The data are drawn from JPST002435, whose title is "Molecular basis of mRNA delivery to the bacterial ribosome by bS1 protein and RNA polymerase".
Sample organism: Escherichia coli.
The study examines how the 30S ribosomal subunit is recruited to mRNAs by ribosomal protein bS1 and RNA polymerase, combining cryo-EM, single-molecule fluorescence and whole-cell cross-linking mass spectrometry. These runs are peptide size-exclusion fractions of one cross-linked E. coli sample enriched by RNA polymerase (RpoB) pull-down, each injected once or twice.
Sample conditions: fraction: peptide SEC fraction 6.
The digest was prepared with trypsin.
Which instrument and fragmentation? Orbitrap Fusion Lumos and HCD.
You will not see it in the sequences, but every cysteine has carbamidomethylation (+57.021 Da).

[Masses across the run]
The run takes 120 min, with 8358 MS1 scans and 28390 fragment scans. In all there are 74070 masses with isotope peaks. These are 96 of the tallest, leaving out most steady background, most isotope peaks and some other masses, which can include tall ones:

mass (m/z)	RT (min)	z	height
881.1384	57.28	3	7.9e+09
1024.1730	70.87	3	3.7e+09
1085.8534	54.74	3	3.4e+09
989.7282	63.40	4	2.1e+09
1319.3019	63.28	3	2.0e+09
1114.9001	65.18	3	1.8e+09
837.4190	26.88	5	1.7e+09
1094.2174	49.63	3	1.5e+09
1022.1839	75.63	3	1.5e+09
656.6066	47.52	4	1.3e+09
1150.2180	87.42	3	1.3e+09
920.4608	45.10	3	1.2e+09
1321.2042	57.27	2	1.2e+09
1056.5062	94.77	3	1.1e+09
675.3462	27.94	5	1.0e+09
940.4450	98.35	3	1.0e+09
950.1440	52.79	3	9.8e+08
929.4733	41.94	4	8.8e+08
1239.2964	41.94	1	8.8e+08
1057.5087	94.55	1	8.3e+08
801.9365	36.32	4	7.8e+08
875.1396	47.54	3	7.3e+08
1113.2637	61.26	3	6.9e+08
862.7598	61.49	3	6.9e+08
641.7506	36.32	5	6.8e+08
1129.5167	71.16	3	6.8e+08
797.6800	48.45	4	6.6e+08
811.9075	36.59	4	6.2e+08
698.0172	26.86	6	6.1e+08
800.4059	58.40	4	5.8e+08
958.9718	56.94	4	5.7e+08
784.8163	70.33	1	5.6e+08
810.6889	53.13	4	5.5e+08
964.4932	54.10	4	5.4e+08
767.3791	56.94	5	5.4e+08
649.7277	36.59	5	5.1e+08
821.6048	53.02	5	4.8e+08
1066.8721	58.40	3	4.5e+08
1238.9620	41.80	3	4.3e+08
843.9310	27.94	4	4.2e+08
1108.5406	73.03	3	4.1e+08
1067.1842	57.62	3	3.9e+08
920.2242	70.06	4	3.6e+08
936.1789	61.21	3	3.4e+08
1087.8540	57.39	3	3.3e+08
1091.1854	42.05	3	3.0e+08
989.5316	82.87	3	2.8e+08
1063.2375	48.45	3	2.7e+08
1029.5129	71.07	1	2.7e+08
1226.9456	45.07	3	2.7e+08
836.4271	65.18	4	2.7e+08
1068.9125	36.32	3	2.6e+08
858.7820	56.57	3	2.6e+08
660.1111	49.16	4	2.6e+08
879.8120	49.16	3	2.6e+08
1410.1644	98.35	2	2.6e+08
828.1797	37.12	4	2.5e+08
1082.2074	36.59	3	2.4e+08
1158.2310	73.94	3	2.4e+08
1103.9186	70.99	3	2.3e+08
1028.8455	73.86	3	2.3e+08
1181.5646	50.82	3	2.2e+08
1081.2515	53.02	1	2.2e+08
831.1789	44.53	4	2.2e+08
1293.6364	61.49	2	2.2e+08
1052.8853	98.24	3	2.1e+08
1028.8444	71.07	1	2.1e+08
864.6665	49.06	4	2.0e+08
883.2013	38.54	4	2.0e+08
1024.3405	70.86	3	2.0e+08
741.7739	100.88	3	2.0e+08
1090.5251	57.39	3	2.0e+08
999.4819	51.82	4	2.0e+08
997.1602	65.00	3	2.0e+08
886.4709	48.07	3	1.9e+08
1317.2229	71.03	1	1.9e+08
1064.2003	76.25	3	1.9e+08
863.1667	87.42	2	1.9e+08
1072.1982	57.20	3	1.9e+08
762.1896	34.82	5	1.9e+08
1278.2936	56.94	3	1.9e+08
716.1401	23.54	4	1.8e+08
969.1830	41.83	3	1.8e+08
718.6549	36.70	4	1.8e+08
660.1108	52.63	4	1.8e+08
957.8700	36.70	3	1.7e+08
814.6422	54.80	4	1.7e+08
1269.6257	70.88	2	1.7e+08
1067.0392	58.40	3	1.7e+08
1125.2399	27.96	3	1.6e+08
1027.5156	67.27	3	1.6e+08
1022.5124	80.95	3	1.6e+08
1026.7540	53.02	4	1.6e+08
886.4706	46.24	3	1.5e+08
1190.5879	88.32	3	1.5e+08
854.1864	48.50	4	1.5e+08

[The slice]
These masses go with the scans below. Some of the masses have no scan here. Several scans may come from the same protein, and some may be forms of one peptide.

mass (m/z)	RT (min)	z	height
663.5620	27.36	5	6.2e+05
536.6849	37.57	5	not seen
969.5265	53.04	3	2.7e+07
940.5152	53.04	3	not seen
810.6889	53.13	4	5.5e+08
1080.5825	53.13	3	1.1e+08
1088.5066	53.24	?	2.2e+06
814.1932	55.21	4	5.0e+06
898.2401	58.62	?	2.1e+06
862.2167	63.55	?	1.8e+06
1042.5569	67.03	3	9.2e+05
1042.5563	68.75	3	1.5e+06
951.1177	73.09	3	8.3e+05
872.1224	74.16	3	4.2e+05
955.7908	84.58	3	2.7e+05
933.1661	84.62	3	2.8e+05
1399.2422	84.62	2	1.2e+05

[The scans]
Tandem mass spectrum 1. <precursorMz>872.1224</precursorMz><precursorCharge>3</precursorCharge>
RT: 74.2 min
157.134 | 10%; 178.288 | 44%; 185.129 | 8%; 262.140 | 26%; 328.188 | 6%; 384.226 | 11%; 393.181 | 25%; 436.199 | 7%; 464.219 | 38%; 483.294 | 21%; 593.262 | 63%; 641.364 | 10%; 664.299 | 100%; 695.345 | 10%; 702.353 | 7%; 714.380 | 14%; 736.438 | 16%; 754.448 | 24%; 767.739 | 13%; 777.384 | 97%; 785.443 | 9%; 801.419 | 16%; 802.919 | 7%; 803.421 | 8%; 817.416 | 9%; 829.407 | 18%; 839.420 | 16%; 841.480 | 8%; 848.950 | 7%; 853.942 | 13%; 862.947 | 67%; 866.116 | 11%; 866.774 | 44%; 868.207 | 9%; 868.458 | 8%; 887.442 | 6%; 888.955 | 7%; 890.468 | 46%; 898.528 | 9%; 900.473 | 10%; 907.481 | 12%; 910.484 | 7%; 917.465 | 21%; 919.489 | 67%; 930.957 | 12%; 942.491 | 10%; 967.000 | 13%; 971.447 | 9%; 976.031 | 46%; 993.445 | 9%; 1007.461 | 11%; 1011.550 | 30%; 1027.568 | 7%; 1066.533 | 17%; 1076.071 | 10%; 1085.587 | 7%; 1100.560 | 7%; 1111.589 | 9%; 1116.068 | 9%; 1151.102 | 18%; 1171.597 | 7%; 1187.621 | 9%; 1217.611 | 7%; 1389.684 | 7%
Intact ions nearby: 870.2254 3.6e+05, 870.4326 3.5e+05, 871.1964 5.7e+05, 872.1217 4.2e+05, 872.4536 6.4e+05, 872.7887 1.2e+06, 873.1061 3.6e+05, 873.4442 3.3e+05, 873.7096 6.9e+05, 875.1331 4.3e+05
First choice: AIAQVGTISANSD(-h2o)ETVGKLIAEAMDK
Conf.: less likely
Could also be: AIAQVGTISANS(-h2o)DETVGKLIAEAMDK - less likely; AIAQVGTISANSDET(-h2o)VGKLIAEAMDK - less likely; AIAQVGTISANSDE(-h2o)TVGKLIAEAMDK - less likely
From: Chaperonin GroEL (groEL, P0A6F7)
Fragment matches for the first candidate:
ion	m/z
y6	664.30
y7	777.38
b18^2	862.95
b19^2	919.49
y5	593.26
y8	890.47
b20^2	976.03
y4	464.22
b21^2	1011.55
y2	262.14
y3	393.18
b8	754.45
b5	483.29
y21^2	1066.53
b8-H2O	736.44
b18-H2O^2	853.94
y18^2	930.96
b4	384.23
parent-H2O^3	866.12
b22^2	1076.07
a2	157.13
b7	641.36
y22^2	1116.07
b23^2	1111.59
b2	185.13
b9	841.48
b19-H2O^2	910.48
y17^2	887.44

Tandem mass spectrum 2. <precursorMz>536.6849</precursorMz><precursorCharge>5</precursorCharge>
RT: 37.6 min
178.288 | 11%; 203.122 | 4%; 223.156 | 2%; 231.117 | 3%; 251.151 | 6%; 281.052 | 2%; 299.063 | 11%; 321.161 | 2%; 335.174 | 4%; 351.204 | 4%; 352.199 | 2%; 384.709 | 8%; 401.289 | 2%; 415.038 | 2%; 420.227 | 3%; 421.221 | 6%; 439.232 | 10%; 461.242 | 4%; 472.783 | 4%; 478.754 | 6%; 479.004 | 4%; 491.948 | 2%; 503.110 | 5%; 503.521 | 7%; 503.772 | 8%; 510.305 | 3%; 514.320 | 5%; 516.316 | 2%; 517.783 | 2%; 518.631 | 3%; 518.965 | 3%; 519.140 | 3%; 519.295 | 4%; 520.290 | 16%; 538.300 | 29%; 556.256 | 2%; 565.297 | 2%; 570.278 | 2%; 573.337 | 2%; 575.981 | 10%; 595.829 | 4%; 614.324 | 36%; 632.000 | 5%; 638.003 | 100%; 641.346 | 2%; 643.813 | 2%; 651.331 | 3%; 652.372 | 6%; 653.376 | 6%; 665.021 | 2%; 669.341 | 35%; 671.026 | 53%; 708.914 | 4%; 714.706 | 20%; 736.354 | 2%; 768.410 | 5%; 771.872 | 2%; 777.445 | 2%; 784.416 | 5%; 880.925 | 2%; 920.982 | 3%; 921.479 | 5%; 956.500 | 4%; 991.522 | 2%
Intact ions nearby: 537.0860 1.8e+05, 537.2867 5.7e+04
First choice: HITSVMVADGDHLLGVLHMHDLLR
Conf.: almost certain
Could also be: -
From: Arabinose 5-phosphate isomerase KdsD (kdsD, P45395)
Fragment matches:
ion	m/z
y17^3	638.00
y18^3	671.03
y16^3	614.32
b6	669.34
b5	538.30
y19^3	714.71
b5-H2O	520.29
b4	439.23
y15^3	575.98
b7^2	384.71
b2	251.15
b4-H2O	421.22
y5	653.38
y11^2	652.37
y6	784.42
y7	921.48
b7	768.41
internal VM-CO	203.12
y12^2	708.91
b6^2	335.17
y7^2	461.24
y10^2	595.83
y13^3 2nd isotope	519.30
y17^2	956.50
y13^3 isotope	518.97
internal VM	231.12
b8^2	420.23
y13^3	518.63
a5	510.31
b6-H2O	651.33
y16^2	920.98
a2	223.16
b3	352.20
a6	641.35
y3	401.29
y13^2	777.45
y4	516.32
y8^2	517.78

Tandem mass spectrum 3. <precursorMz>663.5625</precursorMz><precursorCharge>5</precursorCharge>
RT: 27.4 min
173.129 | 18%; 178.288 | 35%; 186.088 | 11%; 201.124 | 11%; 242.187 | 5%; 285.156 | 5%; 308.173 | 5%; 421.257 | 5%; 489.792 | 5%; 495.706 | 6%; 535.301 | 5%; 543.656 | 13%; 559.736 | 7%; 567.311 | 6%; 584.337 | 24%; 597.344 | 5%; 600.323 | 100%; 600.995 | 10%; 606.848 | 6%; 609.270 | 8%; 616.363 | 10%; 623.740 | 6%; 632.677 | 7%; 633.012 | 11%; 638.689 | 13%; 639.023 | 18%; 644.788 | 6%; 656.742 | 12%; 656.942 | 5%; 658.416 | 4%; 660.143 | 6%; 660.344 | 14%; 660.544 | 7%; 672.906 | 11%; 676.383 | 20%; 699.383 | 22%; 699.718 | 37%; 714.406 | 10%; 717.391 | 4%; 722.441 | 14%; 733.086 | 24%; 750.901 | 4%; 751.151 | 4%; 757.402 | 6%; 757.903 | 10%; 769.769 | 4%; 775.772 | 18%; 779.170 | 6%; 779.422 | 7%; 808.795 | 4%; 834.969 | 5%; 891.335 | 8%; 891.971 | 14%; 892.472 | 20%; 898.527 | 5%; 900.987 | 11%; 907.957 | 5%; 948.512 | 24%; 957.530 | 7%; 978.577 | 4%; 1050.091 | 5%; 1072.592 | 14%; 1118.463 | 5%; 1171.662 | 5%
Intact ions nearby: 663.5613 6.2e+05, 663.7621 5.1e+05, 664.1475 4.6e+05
First choice: no reliable match

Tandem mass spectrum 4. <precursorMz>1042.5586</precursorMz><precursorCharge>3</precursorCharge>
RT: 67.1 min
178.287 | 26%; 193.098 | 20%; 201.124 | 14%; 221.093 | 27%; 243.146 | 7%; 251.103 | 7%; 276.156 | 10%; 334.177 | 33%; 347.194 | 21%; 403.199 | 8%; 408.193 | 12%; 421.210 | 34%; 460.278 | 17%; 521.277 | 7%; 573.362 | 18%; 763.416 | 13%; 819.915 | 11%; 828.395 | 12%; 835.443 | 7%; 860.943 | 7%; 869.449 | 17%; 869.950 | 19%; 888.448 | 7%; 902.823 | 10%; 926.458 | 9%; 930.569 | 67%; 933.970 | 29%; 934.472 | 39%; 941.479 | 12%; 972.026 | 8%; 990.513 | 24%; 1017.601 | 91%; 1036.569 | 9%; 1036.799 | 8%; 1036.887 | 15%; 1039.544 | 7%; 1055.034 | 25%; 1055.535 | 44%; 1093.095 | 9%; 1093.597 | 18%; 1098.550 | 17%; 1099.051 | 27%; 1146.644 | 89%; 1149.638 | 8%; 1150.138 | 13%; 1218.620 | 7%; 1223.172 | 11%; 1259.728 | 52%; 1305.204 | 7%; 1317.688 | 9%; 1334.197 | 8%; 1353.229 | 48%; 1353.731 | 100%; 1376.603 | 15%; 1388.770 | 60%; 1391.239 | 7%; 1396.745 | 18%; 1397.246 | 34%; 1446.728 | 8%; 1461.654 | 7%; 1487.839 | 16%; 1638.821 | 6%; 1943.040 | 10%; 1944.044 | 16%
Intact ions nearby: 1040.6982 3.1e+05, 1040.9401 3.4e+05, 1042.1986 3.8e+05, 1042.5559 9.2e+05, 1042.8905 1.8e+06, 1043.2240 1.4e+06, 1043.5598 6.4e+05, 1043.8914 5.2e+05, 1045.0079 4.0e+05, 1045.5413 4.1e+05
First choice: none found

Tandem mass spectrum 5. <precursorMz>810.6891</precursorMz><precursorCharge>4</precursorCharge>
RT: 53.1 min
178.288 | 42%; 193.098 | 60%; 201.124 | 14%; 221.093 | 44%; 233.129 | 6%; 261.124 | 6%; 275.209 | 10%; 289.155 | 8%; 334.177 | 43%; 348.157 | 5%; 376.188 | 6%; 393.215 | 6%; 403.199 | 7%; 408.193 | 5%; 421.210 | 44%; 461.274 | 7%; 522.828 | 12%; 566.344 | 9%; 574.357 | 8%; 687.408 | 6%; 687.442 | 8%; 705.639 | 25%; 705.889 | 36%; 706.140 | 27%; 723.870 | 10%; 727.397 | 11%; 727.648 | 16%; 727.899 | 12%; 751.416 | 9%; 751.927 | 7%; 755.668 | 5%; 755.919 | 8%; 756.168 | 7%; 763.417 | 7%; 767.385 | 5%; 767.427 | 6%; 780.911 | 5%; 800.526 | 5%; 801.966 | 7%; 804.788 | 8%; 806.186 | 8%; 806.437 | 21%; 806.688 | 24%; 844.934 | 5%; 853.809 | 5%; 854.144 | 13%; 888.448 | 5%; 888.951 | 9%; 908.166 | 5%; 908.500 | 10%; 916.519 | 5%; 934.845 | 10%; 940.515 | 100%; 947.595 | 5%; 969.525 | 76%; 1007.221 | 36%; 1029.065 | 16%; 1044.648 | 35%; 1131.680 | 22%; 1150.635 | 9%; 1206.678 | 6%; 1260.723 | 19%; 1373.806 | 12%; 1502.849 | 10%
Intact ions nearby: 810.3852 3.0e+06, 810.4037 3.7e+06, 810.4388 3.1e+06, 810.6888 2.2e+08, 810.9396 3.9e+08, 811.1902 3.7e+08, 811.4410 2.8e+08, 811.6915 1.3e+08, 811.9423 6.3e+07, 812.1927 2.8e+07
First choice: GYLSPYFINKPETGAVELESPFILLADKK
Conf.: almost certain
Could also be: -
From: Chaperonin GroEL (groEL, P0A6F7)
Fragment matches:
ion	m/z
y25^3	940.52
y26^3	969.53
a2	193.10
b4	421.21
b2	221.09
b3	334.18
y27^3	1007.22
y9	1044.65
parent-NH3^4 isotope	806.69
y10	1131.68
parent-NH3^4	806.44
y11	1260.72
y19^2	1029.07
y26^4 isotope	727.65
internal LS	201.12
y23^3 isotope	854.14
y26^4 2nd isotope	727.90
y9^2	522.83
y12	1373.81
y26^4	727.40
y13	1502.85
y2	275.21
y24^3 isotope	908.50
y10^2	566.34
parent-H2O^4	806.19
y6	687.44
y27^4 isotope	755.92
y5	574.36
y22^3	804.79
y13^2	751.93
y4	461.27
y27^4 2nd isotope	756.17
internal PYFINK	763.42
b4-H2O	403.20
y12^2	687.41
internal PY	261.12
y22^2	1206.68
internal PY-CO	233.13
a4	393.22
y7	800.53
y23^3	853.81
y8	947.60
internal PYF	408.19
internal SPY	348.16
y24^3	908.17
y27^4	755.67

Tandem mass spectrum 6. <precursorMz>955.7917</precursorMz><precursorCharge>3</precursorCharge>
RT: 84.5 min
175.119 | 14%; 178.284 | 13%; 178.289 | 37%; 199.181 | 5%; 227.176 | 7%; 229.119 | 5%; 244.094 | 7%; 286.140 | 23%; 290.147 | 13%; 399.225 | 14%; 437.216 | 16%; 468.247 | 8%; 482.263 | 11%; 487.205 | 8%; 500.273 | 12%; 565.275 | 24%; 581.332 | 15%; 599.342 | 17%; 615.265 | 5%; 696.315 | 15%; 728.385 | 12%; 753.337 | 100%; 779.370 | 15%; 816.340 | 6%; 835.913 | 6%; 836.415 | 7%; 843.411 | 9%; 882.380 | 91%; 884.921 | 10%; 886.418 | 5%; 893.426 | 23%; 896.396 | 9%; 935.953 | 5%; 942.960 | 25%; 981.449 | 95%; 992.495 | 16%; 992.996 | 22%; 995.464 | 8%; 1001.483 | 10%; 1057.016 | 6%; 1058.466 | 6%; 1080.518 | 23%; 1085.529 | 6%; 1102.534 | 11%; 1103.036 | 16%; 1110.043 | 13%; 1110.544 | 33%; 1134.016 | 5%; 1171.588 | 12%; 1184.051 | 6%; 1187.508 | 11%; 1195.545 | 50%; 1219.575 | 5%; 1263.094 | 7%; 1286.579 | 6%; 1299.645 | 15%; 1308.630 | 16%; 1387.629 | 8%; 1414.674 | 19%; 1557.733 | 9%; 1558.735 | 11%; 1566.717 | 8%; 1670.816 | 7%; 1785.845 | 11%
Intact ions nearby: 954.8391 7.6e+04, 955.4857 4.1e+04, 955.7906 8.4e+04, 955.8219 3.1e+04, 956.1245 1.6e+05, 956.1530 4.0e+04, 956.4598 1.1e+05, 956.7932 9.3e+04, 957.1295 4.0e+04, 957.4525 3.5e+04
First choice: EGVITVEDGTGLQDE(me)LDVVEGMQFDR
Conf.: more likely than not
Could also be: EGVITVEDGTGLQD(me)ELDVVEGMQFDR - less likely
From: Chaperonin GroEL (groEL, P0A6F7)
Fragment matches for the first candidate:
ion	m/z
y6	753.34
y8	981.45
y7	882.38
y10	1195.55
y4	565.28
y9	1080.52
b3	286.14
b14	1414.67
b6	599.34
y3	437.22
y11	1308.63
b6-H2O	581.33
y5	696.32
b13	1299.65
y1	175.12
b4	399.23
y2	290.15
b7	728.39
b5	500.27
b12	1171.59
b17	1785.85
b15 isotope	1558.74
b5-H2O	482.26
b10	1001.48
b15	1557.73
b8	843.41
y13	1566.72
internal DE(me)LD	487.21
internal QD	244.09
b16	1670.82
internal VE	229.12
y20^2	1134.02

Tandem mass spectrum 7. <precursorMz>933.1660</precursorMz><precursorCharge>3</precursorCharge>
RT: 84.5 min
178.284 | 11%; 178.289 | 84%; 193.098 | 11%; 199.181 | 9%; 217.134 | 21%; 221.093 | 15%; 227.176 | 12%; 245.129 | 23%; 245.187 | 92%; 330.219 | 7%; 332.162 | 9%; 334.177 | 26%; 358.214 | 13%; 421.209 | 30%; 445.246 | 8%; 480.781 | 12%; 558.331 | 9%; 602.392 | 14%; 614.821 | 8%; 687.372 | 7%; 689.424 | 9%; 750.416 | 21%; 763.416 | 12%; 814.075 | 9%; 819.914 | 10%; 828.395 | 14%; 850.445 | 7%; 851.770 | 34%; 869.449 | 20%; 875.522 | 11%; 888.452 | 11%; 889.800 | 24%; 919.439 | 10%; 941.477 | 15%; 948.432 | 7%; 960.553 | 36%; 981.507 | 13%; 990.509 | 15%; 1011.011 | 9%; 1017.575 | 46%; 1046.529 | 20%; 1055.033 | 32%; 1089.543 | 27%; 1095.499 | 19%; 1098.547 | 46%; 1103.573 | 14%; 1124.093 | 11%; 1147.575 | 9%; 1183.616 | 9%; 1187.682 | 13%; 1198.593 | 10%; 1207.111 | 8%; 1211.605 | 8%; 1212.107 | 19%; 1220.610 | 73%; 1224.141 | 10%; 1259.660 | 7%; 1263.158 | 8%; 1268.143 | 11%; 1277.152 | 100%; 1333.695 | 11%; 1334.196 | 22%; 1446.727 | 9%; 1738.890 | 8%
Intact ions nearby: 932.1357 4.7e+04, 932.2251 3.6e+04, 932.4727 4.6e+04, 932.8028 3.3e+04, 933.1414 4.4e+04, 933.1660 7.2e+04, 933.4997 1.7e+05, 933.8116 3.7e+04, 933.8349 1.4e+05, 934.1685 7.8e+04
Against scan 5, this peptide measures about 442.25 Da lighter. Shared peaks include that scan's b2, b3 and b4. Shifted by that mass: scan 5's y6 to 245.19 (y2 here), y9 to 602.39 (y5 here), y10 to 689.42 (y6 here).
First choice: GYLSPYFINKPETGAVELESPFILL
Conf.: almost certain
Could also be: -
From: Chaperonin GroEL (groEL, P0A6F7)
Fragment matches:
ion	m/z
b23^2	1277.15
y2	245.19
b22^2	1220.61
b20^2	1098.55
b19^2	1055.03
b4	421.21
b20-H2O^2	1089.54
b3	334.18
internal PF	245.13
b24^2 isotope	1334.20
internal PF-CO	217.13
b16^2	869.45
b19-NH3^2	1046.53
b22-NH3^2	1212.11
b8	941.48
b2	221.09
b18^2	990.51
b7	828.40
y5	602.39
internal PFI	358.21
b18-H2O^2	981.51
internal PYFINK	763.42
y2-H2O	227.18
b23-H2O^2	1268.14
a2	193.10
b24^2	1333.70
y22-NH3^2	1224.14
b15^2	819.91
b10	1183.62
y6	689.42
internal SPF	332.16
b22-H2O^2	1211.61
internal SPFI	445.25

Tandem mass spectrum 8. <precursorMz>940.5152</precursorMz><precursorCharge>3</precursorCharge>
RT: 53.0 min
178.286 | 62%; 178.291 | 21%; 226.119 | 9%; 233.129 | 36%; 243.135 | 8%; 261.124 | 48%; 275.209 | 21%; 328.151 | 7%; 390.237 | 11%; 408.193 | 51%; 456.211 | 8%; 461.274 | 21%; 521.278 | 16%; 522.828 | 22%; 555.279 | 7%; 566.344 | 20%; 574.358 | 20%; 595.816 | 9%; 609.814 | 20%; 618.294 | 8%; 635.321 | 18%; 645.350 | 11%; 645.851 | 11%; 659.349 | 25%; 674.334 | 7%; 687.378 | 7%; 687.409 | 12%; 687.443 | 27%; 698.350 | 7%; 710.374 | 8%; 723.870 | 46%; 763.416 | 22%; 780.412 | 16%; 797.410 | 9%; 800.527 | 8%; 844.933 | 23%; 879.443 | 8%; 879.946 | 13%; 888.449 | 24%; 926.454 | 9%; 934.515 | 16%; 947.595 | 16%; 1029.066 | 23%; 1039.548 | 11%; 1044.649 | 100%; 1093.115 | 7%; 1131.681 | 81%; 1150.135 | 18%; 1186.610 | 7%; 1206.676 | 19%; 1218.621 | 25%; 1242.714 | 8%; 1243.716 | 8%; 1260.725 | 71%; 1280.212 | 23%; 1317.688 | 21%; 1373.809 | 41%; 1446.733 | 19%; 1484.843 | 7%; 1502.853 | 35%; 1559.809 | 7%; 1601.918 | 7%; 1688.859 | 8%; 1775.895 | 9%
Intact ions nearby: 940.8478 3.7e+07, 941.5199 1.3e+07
Compared with scan 5, this peptide measures about 420.20 Da lighter. Recurring here: that scan's y10, y10^2, y11, y12, y12^2, y13, y19^2 and y22^2.
First choice: PYFINKPETGAVELESPFILLADKK
Conf.: almost certain
Could also be: -
From: Chaperonin GroEL (groEL, P0A6F7)
Fragment matches:
ion	m/z
y9	1044.65
y10	1131.68
y11	1260.73
b3	408.19
b2	261.12
b13^2	723.87
y12	1373.81
a2	233.13
y13	1502.85
y6	687.44
b11	1218.62
b12^2	659.35
b16^2	888.45
y23^2	1280.21
y19^2	1029.07
b15^2	844.93
b6	763.42
y9^2	522.83
y2	275.21
y4	461.27
b12	1317.69
b11^2	609.81
y10^2	566.34
y5	574.36
y22^2	1206.68
b13	1446.73
y21^2	1150.14
b5	635.32
y8	947.60
b14^2	780.41
parent-H2O^3	934.52
b4	521.28
b16-H2O^2 isotope	879.95
y12^2	687.41
y3	390.24
b16	1775.90
b16-H2O^2	879.44
y11-H2O isotope	1243.72
y11-H2O	1242.71
internal PETGA	456.21
b15	1688.86
internal EL	243.14
y7	800.53
b5-NH3	618.29
internal PET	328.15
internal PETGAV	555.28
b14	1559.81
y20^2	1093.12
y13-H2O	1484.84
y14	1601.92

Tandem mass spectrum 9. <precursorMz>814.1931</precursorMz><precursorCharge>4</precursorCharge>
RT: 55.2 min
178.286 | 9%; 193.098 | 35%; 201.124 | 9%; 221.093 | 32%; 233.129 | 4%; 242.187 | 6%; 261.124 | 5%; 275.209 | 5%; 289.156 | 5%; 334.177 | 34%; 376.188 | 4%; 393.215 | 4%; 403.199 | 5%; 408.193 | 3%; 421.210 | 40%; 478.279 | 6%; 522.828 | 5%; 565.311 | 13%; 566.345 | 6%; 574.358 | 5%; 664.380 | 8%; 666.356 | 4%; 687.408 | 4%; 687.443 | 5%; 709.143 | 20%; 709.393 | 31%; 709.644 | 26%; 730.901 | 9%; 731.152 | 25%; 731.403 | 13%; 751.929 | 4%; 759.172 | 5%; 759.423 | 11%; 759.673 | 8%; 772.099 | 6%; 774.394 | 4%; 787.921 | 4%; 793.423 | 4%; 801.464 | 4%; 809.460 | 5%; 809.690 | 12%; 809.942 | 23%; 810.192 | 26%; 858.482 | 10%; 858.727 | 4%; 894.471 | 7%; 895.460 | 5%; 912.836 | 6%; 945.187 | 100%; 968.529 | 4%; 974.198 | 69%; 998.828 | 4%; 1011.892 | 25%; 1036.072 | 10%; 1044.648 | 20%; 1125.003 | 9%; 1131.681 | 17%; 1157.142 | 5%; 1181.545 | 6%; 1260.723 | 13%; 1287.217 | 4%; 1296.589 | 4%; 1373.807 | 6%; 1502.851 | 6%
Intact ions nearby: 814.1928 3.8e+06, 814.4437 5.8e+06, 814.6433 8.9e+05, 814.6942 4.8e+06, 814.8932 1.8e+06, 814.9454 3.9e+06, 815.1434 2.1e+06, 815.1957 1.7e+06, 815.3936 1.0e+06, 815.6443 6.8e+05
Relative to scan 5, this peptide measures about 14.02 Da heavier. The peaks in common include that scan's y9^2, y10, y10^2, y11, y12, y12^2, y13 and y13^2. Moved by the same mass, divided by the ion's charge: that scan's y19^2 to 1036.07, y22^3 to 809.46, y23^3 to 858.48, y24^3 to 912.84, y25^3 to 945.19.
First choice: GYLSPYFINKPE(me)TGAVELESPFILLADKK
Conf.: more likely than not
Could also be: -
From: Chaperonin GroEL (groEL, P0A6F7), if the peptide is right
Fragment matches:
ion	m/z
y25^3	945.19
y26^3	974.20
b4	421.21
a2	193.10
b3	334.18
b2	221.09
parent-NH3^4 isotope	810.19
y26^4 isotope	731.15
y27^3	1011.89
parent-NH3^4	809.94
y9	1044.65
y10	1131.68
y26^4 2nd isotope	731.40
y11	1260.72
parent-H2O^4	809.69
y27^4 isotope	759.42
y23^3	858.48
y19^2	1036.07
y26^4	730.90
internal LS	201.12
y27^4 2nd isotope	759.67
y24^3	912.84
y12	1373.81
y13	1502.85
y10^2	566.35
y22^3	809.46
y2	275.21
y9^2	522.83
y5	574.36
y6	687.44
b4-H2O	403.20
y27^4	759.17
internal PY	261.12
y21^2	1157.14
y12^2	687.41
y13^2	751.93
y23^2	1287.22
y14^2	801.46
internal PY-CO	233.13
a4	393.22
internal PYF	408.19

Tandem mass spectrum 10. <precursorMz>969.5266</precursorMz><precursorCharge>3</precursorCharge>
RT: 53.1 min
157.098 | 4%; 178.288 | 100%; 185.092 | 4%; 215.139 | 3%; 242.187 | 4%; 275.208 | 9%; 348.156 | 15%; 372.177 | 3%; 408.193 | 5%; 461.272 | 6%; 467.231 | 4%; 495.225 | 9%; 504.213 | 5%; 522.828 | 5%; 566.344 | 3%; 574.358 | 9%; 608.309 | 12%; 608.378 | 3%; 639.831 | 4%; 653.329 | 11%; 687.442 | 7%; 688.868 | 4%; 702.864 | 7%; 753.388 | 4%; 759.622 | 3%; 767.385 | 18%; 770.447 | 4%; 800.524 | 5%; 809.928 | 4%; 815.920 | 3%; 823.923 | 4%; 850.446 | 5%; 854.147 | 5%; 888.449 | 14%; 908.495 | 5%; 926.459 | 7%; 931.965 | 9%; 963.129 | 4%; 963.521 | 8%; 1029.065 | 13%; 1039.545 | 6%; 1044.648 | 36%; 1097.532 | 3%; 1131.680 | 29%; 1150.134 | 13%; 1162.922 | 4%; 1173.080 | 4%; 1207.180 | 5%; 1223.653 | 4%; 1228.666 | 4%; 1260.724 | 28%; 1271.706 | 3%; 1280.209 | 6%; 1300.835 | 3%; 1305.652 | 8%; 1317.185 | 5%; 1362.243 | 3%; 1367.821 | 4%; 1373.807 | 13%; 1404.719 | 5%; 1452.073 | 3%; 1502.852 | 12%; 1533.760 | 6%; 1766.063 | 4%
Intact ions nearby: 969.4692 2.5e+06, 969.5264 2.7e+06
Against scan 8, this peptide measures about 87.03 Da heavier. Recurring here: scan 8's y10, y10^2, y11, y12, y13, y19^2, y21^2 and y23^2. Moved by the same mass: that scan's b2 to 348.16 (b3 here), b3 to 495.23 (b4 here), b4 to 608.31 (b5 here), b6 to 850.45 (b7 here), b11 to 1305.65 (b12 here).
First choice: SPYFINKPETGAVELESPFILLADKK
Conf.: almost certain
Could also be: -
From: Chaperonin GroEL (groEL, P0A6F7)
Fragment matches:
ion	m/z
y9	1044.65
y10	1131.68
y11	1260.72
b14^2	767.39
b3	348.16
b16^2	888.45
y12	1373.81
y21^2	1150.13
y19^2	1029.07
b5	608.31
y13	1502.85
b12^2	653.33
b4	495.23
y5	574.36
y2	275.21
b17^2	931.97
b12	1305.65
parent-H2O^3	963.52
y6	687.44
b13^2	702.86
b14	1533.76
y4	461.27
y23^2	1280.21
b7	850.45
b13	1404.72
y9^2	522.83
y7	800.52
internal PYF	408.19
a2	157.10
b22^2	1223.65
a4	467.23
b2	185.09
b15^2	823.92
y10^2	566.34
y23-NH3^2	1271.71
internal ELE	372.18

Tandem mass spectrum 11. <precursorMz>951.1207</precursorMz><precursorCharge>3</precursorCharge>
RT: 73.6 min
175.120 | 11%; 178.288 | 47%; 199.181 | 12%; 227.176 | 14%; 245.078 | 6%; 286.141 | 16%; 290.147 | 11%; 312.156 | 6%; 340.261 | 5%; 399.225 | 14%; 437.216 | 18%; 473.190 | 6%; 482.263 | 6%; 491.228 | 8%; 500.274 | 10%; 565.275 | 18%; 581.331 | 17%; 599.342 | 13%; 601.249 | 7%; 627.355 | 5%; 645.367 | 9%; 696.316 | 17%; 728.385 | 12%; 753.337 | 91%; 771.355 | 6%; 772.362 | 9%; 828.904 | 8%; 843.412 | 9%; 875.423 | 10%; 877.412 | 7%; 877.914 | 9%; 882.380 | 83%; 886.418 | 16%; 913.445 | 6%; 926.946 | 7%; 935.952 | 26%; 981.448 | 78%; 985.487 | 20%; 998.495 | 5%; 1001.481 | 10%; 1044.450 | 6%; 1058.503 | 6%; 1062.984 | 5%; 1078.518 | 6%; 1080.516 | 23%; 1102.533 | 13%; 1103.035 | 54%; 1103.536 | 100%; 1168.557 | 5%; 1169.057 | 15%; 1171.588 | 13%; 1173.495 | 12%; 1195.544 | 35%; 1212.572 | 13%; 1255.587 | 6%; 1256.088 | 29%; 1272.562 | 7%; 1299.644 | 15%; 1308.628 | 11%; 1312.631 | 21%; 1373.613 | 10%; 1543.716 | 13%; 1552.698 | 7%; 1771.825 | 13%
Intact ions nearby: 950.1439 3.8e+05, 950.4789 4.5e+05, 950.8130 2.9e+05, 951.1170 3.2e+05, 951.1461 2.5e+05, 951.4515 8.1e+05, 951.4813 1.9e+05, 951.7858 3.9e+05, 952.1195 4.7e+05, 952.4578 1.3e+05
First choice: EGVITVEDGTGLQDELDVVEGMQFDR
Conf.: highly likely
Could also be: -
From: Chaperonin GroEL (groEL, P0A6F7)
Fragment matches:
ion	m/z
y6	753.34
y7	882.38
y8	981.45
y10	1195.54
y9	1080.52
y3	437.22
y4	565.28
b6-H2O	581.33
y5	696.32
b3	286.14
b13	1299.64
b4	399.23
b6	599.34
b15	1543.72
b17	1771.83
b12	1171.59
b7	728.39
y2	290.15
y11	1308.63
y1	175.12
b5	500.27
b10	1001.48
b8	843.41
y8^2	491.23
y13	1552.70
b5-H2O	482.26
b11	1058.50
internal DELD	473.19
internal ED	245.08

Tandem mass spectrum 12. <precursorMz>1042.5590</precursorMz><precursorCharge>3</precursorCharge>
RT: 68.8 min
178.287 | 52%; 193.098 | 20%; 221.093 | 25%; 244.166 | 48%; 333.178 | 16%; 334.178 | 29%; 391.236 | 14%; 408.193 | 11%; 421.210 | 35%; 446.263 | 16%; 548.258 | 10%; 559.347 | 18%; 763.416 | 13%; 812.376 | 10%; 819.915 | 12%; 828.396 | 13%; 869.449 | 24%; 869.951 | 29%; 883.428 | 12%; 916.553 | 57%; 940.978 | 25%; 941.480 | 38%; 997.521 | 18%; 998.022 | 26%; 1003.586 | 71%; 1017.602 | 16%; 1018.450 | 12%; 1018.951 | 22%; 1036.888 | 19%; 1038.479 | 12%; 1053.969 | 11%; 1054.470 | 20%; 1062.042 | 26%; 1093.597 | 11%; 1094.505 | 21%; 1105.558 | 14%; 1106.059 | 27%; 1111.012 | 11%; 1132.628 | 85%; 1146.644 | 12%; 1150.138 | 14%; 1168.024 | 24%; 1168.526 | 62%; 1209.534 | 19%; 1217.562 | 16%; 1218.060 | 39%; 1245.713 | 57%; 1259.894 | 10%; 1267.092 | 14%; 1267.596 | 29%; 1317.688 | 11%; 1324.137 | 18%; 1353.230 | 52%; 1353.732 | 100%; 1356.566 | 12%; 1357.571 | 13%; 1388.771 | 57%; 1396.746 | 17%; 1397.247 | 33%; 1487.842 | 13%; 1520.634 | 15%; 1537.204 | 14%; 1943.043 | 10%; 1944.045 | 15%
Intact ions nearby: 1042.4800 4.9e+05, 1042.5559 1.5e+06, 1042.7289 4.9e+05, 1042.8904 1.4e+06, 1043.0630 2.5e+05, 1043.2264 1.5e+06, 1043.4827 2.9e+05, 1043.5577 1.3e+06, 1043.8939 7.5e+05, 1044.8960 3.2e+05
Relative to scan 5, this peptide measures about 114.07 Da lighter. The peaks in common include scan 5's b2, b3 and b4. Shifted by that mass: scan 5's y13 to 1388.77 (y12 here).
First choice: GYLSPYFINKPETGAVE(me)LESPFILLADK
Conf.: highly likely
Could also be: -
From: Chaperonin GroEL (groEL, P0A6F7)
Fragment matches:
ion	m/z
y24^2 isotope	1353.73
y10	1132.63
y9	1003.59
y12	1388.77
y8	916.55
y11	1245.71
y24^2	1353.23
b8	941.48
b4	421.21
b25^2	1397.25
b3	334.18
b16^2 isotope	869.95
b20^2 isotope	1106.06
b19^2	1062.04
b18^2 isotope	998.02
b17^2	940.98
b2	221.09
b16^2	869.45
a2	193.10
parent-NH3^3	1036.89
b18^2	997.52
y5	559.35
y25^2	1396.75
y3	333.18
y4	446.26
y18 isotope	1944.05
b20^2	1105.56
y13	1487.84
b7	828.40
internal PYFINK	763.42
b15^2	819.92
internal PYF	408.19
y18	1943.04

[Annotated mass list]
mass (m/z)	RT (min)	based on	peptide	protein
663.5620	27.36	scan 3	unlabelled	-
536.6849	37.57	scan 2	HITSVMVADGDHLLGVLHMHDLLR	kdsD
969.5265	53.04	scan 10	SPYFINKPETGAVELESPFILLADKK	groEL
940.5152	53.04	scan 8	PYFINKPETGAVELESPFILLADKK	groEL
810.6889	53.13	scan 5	GYLSPYFINKPETGAVELESPFILLADKK	groEL
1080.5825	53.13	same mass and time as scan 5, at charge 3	GYLSPYFINKPETGAVELESPFILLADKK	groEL
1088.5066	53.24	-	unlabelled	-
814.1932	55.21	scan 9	GYLSPYFINKPE(me)TGAVELESPFILLADKK (uncertain)	groEL, if the peptide is right
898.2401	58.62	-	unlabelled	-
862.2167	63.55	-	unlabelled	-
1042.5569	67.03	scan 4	unlabelled	-
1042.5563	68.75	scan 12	GYLSPYFINKPETGAVE(me)LESPFILLADK	groEL
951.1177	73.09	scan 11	EGVITVEDGTGLQDELDVVEGMQFDR	groEL
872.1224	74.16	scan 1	AIAQVGTISANSD(-h2o)ETVGKLIAEAMDK (site uncertain)	groEL
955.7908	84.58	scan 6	EGVITVEDGTGLQDE(me)LDVVEGMQFDR (site uncertain)	groEL
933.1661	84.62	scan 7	GYLSPYFINKPETGAVELESPFILL	groEL
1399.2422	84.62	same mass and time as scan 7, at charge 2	GYLSPYFINKPETGAVELESPFILL	groEL

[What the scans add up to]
- Scans 1, 5, 6, 7, 8, 10, 11 and 12: 7 peptides of Chaperonin GroEL (groEL, P0A6F7). These scans cover residues 143-168 and 172-226 of its 548 residues. Scan 9 may belong here too.